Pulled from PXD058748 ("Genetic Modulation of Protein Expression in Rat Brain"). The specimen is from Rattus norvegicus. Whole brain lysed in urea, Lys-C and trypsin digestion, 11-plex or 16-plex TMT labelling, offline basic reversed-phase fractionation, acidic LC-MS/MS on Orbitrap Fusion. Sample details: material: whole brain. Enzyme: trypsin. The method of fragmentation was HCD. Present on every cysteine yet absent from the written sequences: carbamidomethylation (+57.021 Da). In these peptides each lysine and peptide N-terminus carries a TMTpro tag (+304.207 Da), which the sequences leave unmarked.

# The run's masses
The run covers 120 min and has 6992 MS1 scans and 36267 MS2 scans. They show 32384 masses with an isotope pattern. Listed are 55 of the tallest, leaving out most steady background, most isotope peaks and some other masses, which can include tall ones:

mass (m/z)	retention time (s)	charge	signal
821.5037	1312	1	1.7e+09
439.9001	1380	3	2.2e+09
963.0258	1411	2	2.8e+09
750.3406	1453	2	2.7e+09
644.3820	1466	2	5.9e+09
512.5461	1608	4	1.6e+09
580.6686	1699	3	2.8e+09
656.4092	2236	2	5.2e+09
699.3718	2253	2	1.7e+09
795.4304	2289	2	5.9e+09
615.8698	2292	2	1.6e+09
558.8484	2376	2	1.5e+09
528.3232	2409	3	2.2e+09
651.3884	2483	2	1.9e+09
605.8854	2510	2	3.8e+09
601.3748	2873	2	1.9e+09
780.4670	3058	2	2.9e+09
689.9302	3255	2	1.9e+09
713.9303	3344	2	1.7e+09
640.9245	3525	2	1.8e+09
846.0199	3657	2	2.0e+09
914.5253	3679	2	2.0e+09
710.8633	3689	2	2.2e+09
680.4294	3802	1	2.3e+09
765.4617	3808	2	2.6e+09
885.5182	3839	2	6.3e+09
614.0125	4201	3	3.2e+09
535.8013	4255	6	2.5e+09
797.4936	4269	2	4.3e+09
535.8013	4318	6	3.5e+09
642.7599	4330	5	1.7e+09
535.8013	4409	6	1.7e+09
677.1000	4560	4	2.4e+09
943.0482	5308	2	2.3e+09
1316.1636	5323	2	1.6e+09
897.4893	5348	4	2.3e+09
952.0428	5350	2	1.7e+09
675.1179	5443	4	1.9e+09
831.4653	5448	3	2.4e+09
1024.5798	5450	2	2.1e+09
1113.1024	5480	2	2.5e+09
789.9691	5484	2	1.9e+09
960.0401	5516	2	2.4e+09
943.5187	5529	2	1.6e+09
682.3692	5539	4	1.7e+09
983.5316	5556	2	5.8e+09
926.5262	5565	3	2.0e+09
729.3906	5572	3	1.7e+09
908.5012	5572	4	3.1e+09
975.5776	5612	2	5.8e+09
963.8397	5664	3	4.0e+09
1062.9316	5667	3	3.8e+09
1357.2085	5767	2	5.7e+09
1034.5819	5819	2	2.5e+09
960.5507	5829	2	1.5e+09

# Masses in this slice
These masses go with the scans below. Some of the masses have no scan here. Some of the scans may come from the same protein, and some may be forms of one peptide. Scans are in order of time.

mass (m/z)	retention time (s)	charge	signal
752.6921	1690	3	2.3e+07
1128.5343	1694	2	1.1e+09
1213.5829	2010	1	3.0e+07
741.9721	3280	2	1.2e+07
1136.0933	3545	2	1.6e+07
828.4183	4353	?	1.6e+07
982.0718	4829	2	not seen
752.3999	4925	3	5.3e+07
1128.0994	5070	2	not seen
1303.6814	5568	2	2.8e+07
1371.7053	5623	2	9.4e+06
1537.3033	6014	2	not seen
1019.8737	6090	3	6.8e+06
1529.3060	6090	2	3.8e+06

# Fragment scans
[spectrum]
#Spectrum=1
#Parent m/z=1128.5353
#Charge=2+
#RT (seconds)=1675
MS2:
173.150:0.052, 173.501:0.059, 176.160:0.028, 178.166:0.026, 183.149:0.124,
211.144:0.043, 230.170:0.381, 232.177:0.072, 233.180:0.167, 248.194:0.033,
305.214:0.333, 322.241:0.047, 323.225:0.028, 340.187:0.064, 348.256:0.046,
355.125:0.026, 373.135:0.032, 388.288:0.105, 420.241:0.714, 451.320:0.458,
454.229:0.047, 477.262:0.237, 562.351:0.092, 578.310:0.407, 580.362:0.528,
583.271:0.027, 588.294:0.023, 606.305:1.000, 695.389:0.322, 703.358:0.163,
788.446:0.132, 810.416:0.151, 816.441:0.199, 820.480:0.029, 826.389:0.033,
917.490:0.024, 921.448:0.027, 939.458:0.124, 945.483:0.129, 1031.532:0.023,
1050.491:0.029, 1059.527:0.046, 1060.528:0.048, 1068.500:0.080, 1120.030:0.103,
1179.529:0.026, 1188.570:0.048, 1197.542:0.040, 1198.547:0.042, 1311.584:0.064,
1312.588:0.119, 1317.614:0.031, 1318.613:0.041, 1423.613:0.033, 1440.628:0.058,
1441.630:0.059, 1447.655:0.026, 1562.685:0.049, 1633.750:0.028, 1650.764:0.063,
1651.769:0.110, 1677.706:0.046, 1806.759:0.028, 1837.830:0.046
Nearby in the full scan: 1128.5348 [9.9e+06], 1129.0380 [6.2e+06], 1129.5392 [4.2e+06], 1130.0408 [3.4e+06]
Best candidate: DGEPIENEEEDDEK (99%)
Protein: Neural cell adhesion molecule 1 (Ncam1, P13596)
Fragment ions:
183.149,int(PI-CO)
211.144,int(PI)
305.214,intact tag
340.187,int(EPI)
355.125,int(ENE-H2O)
373.135,int(ENE)
420.241,b1
451.320,y1
454.229,int(PIEN)
477.262,b2
562.351,y2-H2O
578.310,a3
580.362,y2
583.271,int(PIENE)
588.294,b3-H2O
606.305,b3
695.389,y3
703.358,b4
788.446,a5
810.416,y4
816.441,b5
917.490,a6
921.448,y5-H2O
939.458,y5
945.483,b6
1031.532,a7
1050.491,y6-H2O
1059.527,b7
1060.528,b7 isotope
1068.500,y6
1120.030,parent-NH3²⁺
1179.529,y7-H2O
1188.570,b8
1197.542,y7
1198.547,y7 isotope
1311.584,y8
1317.614,b9
1318.613,b9 isotope
1423.613,y9-NH3
1440.628,y9
1441.630,y9 isotope
1633.750,y11-NH3
1650.764,y11
1651.769,y11 isotope

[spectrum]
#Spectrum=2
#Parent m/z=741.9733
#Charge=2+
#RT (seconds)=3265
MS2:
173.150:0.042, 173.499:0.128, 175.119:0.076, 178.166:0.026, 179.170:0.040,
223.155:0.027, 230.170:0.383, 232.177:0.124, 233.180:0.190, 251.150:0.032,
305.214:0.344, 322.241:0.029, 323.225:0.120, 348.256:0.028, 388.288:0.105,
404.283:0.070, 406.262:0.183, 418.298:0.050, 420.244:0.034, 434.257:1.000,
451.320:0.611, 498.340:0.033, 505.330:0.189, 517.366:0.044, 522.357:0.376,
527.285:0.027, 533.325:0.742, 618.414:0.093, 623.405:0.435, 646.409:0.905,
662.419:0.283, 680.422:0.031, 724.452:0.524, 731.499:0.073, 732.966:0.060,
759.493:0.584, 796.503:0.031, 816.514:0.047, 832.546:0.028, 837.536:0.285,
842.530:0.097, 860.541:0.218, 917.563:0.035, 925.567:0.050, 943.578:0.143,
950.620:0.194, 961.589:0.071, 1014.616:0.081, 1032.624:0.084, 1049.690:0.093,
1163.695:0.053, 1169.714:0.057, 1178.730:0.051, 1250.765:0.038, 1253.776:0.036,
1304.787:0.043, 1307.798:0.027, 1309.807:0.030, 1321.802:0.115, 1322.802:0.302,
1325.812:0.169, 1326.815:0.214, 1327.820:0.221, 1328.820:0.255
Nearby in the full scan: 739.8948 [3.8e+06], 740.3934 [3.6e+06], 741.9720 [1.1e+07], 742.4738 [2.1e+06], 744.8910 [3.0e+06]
Best candidate: EVLLTTAK (99%)
Protein: Diacylglycerol kinase zeta (Dgkz, O08560)
Fragment ions:
305.214,intact tag
406.262,a1
434.257,b1
451.320,y1
505.330,a2
522.357,y2
533.325,b2
618.414,a3
623.405,y3
646.409,b3
724.452,y4
731.499,a4
732.966,parent-H2O²⁺
759.493,b4
832.546,a5
837.536,y5
842.530,b5-H2O
860.541,b5
943.578,b6-H2O
950.620,y6
961.589,b6
1014.616,b7-H2O
1032.624,b7
1049.690,y7

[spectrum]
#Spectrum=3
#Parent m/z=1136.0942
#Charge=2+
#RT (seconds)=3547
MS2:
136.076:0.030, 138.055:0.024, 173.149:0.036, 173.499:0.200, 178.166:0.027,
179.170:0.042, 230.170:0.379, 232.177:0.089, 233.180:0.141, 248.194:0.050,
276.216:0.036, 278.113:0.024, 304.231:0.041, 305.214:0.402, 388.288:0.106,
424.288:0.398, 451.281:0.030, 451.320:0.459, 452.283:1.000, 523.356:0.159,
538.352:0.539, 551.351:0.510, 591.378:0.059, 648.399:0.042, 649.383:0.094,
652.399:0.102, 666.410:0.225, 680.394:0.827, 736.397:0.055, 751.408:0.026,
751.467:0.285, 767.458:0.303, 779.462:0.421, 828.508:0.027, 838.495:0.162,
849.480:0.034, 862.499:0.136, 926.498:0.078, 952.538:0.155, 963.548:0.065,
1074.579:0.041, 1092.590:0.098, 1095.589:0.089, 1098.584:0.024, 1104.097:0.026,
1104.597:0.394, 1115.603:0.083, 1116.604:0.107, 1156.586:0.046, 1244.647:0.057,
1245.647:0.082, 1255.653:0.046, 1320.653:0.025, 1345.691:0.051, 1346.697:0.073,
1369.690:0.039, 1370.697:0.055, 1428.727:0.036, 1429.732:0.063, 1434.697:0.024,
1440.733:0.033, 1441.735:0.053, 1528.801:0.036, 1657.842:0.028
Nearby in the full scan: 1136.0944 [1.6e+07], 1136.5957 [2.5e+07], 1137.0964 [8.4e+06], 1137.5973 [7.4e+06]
Best candidate: FVEVM(ox)TEYNATQSK (99%)
Protein: Syntaxin-1B (Stx1b, P61265)
Fragment ions:
136.076,immonium Y
278.113,int(YN)
305.214,intact tag
424.288,a1
451.320,y1
452.283,b1
523.356,a2
538.352,y2
551.351,b2
648.399,y3-H2O
649.383,y3-NH3
652.399,a3
666.410,y3
680.394,b3
751.467,a4
767.458,y4
779.462,b4
838.495,y5
862.499,b5-CH4SO
926.498,b5
952.538,y6
963.548,b6-CH4SO
1092.590,b7-CH4SO
1098.584,y7-NH3
1104.097,parent-CH4SO²⁺
1115.603,y7
1116.604,y7 isotope
1156.586,b7
1244.647,y8
1245.647,y8 isotope
1255.653,b8-CH4SO
1345.691,y9
1346.697,y9 isotope
1369.690,b9-CH4SO
1370.697,b9-CH4SO isotope
1428.727,y10-CH4SO
1440.733,b10-CH4SO
1441.735,b10-CH4SO isotope

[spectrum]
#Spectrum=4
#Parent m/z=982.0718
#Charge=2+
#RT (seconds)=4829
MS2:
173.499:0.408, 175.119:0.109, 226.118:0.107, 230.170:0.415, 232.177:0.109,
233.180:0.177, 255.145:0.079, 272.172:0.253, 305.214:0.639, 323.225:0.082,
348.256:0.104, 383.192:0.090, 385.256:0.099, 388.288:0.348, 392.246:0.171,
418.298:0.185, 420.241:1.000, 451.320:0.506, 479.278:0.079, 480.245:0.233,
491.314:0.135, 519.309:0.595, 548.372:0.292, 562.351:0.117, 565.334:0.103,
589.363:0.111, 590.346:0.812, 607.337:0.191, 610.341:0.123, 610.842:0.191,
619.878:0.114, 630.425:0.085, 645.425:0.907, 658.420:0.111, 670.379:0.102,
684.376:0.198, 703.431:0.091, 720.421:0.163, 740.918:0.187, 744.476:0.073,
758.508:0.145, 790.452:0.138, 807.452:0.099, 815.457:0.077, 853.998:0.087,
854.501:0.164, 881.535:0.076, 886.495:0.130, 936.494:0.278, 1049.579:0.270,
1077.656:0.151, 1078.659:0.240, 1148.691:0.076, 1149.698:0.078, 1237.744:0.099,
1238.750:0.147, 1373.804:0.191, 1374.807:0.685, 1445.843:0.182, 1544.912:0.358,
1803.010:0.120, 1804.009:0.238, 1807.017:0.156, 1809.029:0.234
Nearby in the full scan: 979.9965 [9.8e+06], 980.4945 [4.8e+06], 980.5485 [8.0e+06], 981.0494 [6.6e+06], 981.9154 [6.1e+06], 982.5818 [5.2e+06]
Best candidate: DVAPQAPVHFLVIPR (99%)
Protein: Histidine triad nucleotide binding protein 2 (Hint2, D4AB01)
Fragment ions:
175.119,y1
255.145,y2-NH3
272.172,y2
305.214,intact tag
385.256,y3
392.246,a1
420.241,b1
491.314,a2
519.309,b2
562.351,a3
590.346,b3
610.341,b9²⁺
744.476,y6
815.457,b5
881.535,y7
886.495,b6
1077.656,y9
1148.691,y10
1149.698,y10 isotope
1373.804,y12

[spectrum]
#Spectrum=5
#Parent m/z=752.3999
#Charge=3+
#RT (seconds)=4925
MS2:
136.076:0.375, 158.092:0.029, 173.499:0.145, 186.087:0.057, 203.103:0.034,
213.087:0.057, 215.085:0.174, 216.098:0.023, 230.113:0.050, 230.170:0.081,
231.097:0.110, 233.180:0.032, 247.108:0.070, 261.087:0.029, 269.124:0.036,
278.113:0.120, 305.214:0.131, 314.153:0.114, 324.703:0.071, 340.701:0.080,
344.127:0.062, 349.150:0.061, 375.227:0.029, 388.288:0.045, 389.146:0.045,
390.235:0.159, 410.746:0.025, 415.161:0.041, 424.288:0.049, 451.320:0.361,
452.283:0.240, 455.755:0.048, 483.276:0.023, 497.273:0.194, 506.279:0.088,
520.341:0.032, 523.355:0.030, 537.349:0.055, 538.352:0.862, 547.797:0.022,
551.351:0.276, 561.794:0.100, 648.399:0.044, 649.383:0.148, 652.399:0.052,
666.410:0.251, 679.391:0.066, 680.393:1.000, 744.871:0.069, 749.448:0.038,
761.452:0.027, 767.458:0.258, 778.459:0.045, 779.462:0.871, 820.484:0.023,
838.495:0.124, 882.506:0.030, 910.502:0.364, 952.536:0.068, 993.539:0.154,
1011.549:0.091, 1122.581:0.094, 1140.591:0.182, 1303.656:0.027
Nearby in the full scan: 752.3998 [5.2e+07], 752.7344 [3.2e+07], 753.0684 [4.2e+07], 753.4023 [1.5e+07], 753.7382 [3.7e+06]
Against scan 3, this peptide measures about 16.00 Da lighter. The peaks in common include scan 3's b3, b4, y1, y2, y3, y4, y5 and y6. Shifted by that mass: that scan's b5 to 910.502, b7 to 1140.591.
Best candidate: FVEVMTEYNATQSK (99%)
Protein: Syntaxin-1B (Stx1b, P61265)
Fragment ions:
136.076,immonium Y
158.092,int(NA-CO)
186.087,int(NA)
203.103,int(TE-CO)
213.087,int(TE-H2O)
216.098,int(QS)
230.113,int(TQ)
231.097,int(TE)
278.113,int(YN)
305.214,intact tag
324.703,y3-H2O²⁺
349.150,int(YNA)
375.227,y4-H2O²⁺
410.746,y5-H2O²⁺
424.288,a1
451.320,y1
452.283,b1
520.341,y2-H2O
523.355,a2
538.352,y2
551.351,b2
648.399,y3-H2O
649.383,y3-NH3
652.399,a3
666.410,y3
680.393,b3
749.448,y4-H2O
761.452,b4-H2O
767.458,y4
779.462,b4
820.484,y5-H2O
838.495,y5
882.506,a5
910.502,b5
952.536,y6
993.539,b6-H2O
1011.549,b6
1122.581,b7-H2O
1140.591,b7
1303.656,b8

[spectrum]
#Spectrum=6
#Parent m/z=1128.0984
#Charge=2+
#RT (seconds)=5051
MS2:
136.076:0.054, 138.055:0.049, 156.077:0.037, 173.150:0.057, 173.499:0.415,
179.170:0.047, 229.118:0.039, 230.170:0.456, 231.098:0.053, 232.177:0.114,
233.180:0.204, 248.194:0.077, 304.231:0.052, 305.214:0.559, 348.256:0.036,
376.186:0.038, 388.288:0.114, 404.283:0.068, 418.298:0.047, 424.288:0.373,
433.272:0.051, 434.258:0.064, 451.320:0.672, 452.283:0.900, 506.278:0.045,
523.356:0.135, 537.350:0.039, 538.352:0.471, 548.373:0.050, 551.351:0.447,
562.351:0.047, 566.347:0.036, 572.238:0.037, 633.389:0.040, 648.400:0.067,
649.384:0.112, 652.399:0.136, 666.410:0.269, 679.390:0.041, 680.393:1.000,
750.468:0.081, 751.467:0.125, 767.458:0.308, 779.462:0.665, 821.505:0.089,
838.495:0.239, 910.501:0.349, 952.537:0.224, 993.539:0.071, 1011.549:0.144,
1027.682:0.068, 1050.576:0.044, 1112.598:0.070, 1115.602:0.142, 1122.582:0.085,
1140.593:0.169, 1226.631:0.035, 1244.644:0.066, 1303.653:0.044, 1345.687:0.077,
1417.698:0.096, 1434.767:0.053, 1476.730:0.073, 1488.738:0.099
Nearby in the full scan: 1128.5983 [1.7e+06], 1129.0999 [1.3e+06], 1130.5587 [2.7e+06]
The same neutral mass as scan 5, at another charge, but 2 min later. Recurring here: scan 5's b7, b8, y1, y2, y3, y4, y5 and y6.
Best candidate: FVEVMTEYNATQSK (99%)
Protein: Syntaxin-1B (Stx1b, P61265)
Fragment ions:
136.076,immonium Y
229.118,int(VE)
231.098,int(TE)
305.214,intact tag
424.288,a1
451.320,y1
452.283,b1
523.356,a2
538.352,y2
551.351,b2
648.400,y3-H2O
649.384,y3-NH3
652.399,a3
666.410,y3
680.393,b3
751.467,a4
767.458,y4
779.462,b4
838.495,y5
910.501,b5
952.537,y6
993.539,b6-H2O
1011.549,b6
1112.598,a7
1115.602,y7
1122.582,b7-H2O
1140.593,b7
1226.631,y8-H2O
1244.644,y8
1303.653,b8
1345.687,y9
1417.698,b9
1476.730,y10
1488.738,b10

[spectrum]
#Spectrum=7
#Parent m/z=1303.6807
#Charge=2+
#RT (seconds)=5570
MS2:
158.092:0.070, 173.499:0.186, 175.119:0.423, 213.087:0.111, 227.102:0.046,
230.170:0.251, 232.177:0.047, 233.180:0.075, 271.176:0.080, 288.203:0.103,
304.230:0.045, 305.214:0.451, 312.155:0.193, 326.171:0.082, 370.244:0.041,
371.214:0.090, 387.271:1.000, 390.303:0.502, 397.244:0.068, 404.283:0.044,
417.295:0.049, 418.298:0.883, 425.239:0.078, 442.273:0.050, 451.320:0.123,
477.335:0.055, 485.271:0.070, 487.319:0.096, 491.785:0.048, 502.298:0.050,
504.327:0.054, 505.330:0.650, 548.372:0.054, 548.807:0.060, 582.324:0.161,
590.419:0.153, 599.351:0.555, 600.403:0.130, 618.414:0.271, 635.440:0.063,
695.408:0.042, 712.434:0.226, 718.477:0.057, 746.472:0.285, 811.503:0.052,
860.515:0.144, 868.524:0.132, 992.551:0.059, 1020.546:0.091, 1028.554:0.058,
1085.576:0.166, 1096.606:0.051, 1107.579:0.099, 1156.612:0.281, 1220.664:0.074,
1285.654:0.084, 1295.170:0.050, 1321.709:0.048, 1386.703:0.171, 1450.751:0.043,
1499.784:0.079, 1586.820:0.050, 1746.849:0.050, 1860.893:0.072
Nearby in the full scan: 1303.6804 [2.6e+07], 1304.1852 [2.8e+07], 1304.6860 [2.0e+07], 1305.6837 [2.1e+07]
Best candidate: LSLQNCSLTEAGCGVLPDVLR (99%)
Protein: Ribonuclease inhibitor (Rnh1, A6HXQ3)
Fragment ions:
158.092,y1-NH3
175.119,y1
213.087,int(PD)
271.176,y2-NH3
288.203,y2
305.214,intact tag
312.155,int(PDV)
326.171,int(LPD)
370.244,y3-NH3
387.271,y3
390.303,a1
418.298,b1
425.239,int(VLPD)
477.335,a2
485.271,y4-NH3
487.319,b2-H2O
502.298,y4
505.330,b2
582.324,y5-NH3
590.419,a3
599.351,y5
600.403,b3-H2O
618.414,b3
695.408,y6-NH3
712.434,y6
718.477,a4
746.472,b4
811.503,y7
860.515,b5
868.524,y8
992.551,a6
1020.546,b6
1028.554,y9
1085.576,y10
1107.579,b7
1156.612,y11
1220.664,b8
1285.654,y12
1295.170,parent-NH3²⁺
1321.709,b9
1386.703,y13
1450.751,b10
1499.784,y14
1586.820,y15
1746.849,y16
1860.893,y17

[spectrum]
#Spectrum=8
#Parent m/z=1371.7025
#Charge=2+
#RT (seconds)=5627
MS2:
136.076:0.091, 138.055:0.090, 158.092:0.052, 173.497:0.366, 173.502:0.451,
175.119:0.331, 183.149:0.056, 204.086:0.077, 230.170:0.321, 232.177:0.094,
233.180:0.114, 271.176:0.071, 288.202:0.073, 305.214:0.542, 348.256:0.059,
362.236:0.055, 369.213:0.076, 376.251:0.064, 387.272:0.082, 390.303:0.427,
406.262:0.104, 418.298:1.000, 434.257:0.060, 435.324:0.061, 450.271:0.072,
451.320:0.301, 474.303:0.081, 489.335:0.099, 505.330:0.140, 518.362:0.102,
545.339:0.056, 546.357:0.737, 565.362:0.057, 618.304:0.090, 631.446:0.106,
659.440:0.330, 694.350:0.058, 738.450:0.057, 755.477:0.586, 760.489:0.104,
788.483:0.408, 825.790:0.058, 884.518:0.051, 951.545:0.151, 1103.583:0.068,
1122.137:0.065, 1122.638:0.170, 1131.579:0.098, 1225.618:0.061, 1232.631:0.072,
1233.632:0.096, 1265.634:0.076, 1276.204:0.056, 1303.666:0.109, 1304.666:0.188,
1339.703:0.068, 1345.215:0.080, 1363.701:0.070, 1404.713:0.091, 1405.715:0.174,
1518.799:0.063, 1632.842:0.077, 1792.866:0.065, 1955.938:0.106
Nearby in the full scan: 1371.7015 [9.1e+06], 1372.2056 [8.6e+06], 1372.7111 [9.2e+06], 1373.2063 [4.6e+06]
Best candidate: LQLEYCNLTATSCEPLASVLR (99%)
Protein: Ribonuclease inhibitor (Rnh1, A6HXQ3)
Fragment ions:
136.076,immonium Y
158.092,y1-NH3
175.119,y1
271.176,y2-NH3
288.202,y2
305.214,intact tag
369.213,int(PLAS)
387.272,y3
390.303,a1
418.298,b1
474.303,y4
518.362,a2
545.339,y5
546.357,b2
631.446,a3
659.440,b3
694.350,y13-NH3²⁺
738.450,y7-NH3
755.477,y7
760.489,a4
788.483,b4
884.518,y8
951.545,b5
1131.579,y10
1225.618,b7
1232.631,y11
1233.632,y11 isotope
1303.666,y12
1404.713,y13

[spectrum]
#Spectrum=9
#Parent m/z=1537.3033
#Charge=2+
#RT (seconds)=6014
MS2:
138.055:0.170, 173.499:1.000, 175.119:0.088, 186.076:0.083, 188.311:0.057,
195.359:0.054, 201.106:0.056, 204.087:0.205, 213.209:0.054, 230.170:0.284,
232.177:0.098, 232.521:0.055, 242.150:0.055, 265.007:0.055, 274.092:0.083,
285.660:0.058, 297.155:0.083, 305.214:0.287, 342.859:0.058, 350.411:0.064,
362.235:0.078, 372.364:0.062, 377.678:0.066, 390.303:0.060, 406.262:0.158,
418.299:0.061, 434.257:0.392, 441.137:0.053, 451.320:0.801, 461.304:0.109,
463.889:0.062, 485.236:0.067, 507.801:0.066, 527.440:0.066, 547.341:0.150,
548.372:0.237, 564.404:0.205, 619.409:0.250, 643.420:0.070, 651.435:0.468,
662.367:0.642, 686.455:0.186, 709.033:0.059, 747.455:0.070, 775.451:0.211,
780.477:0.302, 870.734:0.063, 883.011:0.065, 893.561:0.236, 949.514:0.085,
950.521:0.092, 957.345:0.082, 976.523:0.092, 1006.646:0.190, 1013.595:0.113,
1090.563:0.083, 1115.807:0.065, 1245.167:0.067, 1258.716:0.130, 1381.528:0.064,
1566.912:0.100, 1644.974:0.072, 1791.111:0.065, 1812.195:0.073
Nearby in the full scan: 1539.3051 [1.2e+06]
Best candidate: ELDLSNNCM(ox)GDTGVLQLLESLK (99%)
Protein: Ribonuclease inhibitor (Rnh1, A6HXQ3)
Fragment ions:
242.150,int(LQ)
305.214,intact tag
406.262,a1
434.257,b1
451.320,y1
547.341,b2
564.404,y2
651.435,y3
662.367,b3
747.455,a4
775.451,b4
780.477,y4
893.561,y5
976.523,b6
1006.646,y6
1090.563,b7

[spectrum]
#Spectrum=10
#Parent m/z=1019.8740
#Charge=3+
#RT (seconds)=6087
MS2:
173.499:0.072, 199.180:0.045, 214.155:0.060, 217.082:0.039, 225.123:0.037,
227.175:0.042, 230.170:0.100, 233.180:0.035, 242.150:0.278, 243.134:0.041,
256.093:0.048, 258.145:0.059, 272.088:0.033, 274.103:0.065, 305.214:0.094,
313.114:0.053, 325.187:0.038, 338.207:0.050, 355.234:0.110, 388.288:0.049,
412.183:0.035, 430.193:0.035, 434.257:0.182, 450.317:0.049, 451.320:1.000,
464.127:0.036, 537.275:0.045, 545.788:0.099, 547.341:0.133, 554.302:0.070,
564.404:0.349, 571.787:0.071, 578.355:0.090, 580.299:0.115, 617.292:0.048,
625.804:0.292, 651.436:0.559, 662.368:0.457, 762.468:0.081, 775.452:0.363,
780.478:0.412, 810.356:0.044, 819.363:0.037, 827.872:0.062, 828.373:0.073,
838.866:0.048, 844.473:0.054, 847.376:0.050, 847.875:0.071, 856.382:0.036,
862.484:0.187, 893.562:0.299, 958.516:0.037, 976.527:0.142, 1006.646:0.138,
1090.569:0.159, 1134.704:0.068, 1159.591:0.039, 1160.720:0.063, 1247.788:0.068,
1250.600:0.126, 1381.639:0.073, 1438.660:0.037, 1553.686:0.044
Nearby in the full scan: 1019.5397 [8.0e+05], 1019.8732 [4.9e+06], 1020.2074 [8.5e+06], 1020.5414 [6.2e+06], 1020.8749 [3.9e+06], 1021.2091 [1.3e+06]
Relative to scan 9, this peptide measures about 15.99 Da lighter. Shared peaks include scan 9's b6, b7, y1, y2, y3, y4, y5 and y6.
Best candidate: ELDLSNNCMGDTGVLQLLESLK (99%)
Protein: Ribonuclease inhibitor (Rnh1, A6HXQ3)
Fragment ions:
199.180,int(LL-CO)
214.155,int(LQ-CO)
217.082,int(DT)
225.123,int(LE-H2O)
227.175,int(LL)
242.150,int(LQ)
243.134,int(LE)
256.093,int(GDT-H2O)
258.145,int(TGV)
274.103,int(GDT)
305.214,intact tag
355.234,int(LQL)
430.193,int(DLSN)
434.257,b1
451.320,y1
464.127,int(CMGD)
547.341,b2
564.404,y2
651.436,y3
662.368,b3
762.468,y4-H2O
775.452,b4
780.478,y4
844.473,b5-H2O
862.484,b5
893.562,y5
958.516,b6-H2O
976.527,b6
1006.646,y6
1090.569,b7
1134.704,y7
1247.788,y8
1250.600,b8
1381.639,b9
1438.660,b10
1553.686,b11

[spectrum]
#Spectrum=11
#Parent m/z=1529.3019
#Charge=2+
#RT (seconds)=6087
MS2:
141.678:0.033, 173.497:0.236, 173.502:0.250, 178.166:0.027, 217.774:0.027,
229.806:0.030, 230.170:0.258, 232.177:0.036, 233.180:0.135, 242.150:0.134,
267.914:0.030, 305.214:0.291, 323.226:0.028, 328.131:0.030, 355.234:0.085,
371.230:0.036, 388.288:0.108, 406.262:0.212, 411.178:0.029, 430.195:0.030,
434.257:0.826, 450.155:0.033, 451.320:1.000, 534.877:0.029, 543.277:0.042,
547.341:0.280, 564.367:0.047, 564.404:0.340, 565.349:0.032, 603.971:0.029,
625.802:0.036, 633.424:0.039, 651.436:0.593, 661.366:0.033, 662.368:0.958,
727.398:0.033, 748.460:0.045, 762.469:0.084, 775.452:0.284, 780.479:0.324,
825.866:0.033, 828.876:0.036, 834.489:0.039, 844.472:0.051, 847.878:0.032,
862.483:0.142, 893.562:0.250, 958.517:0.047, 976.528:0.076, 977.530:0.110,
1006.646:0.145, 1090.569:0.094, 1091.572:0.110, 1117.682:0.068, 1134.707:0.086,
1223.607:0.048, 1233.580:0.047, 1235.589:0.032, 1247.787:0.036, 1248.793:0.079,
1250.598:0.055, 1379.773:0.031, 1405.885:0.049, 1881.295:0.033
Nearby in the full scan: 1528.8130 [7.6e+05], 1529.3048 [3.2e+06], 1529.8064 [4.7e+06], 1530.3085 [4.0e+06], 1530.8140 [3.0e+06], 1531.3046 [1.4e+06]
Same neutral mass as scan 10, in a different charge state and at about the same time. Shared peaks include that scan's y1, y2, y3, y4, y5, y6, y7 and y8.
Best candidate: ELDLSNNCMGDTGVLQLLESLK (99%)
Protein: Ribonuclease inhibitor (Rnh1, A6HXQ3)
Fragment ions:
242.150,int(LQ)
305.214,intact tag
355.234,int(LQL)
371.230,int(TGVL)
406.262,a1
430.195,int(DLSN)
434.257,b1
451.320,y1
547.341,b2
564.404,y2
633.424,y3-H2O
651.436,y3
662.368,b3
762.469,y4-H2O
775.452,b4
780.479,y4
834.489,a5
844.472,b5-H2O
862.483,b5
893.562,y5
958.517,b6-H2O
976.528,b6
1006.646,y6
1090.569,b7
1091.572,b7 isotope
1117.682,y7-NH3
1134.707,y7
1233.580,b8-NH3
1247.787,y8
1250.598,b8

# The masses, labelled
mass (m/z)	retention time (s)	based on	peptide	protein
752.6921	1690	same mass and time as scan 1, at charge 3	DGEPIENEEEDDEK	Ncam1
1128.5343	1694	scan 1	DGEPIENEEEDDEK	Ncam1
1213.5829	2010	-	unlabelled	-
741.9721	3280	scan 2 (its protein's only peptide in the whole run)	EVLLTTAK	Dgkz (rests on one peptide)
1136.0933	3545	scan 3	FVEVM(ox)TEYNATQSK	Stx1b
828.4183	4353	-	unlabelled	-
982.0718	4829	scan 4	DVAPQAPVHFLVIPR	Hint2
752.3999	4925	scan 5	FVEVMTEYNATQSK	Stx1b
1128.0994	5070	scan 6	FVEVMTEYNATQSK	Stx1b
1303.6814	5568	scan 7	LSLQNCSLTEAGCGVLPDVLR	Rnh1
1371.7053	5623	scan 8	LQLEYCNLTATSCEPLASVLR	Rnh1
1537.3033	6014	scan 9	ELDLSNNCM(ox)GDTGVLQLLESLK	Rnh1
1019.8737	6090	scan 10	ELDLSNNCMGDTGVLQLLESLK	Rnh1
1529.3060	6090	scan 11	ELDLSNNCMGDTGVLQLLESLK	Rnh1

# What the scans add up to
- Scans 7, 8, 9, 10 and 11: 3 peptides of Ribonuclease inhibitor (Rnh1, A6HXQ3). These scans cover residues 121-141, 178-198 and 433-454 of its 492 residues.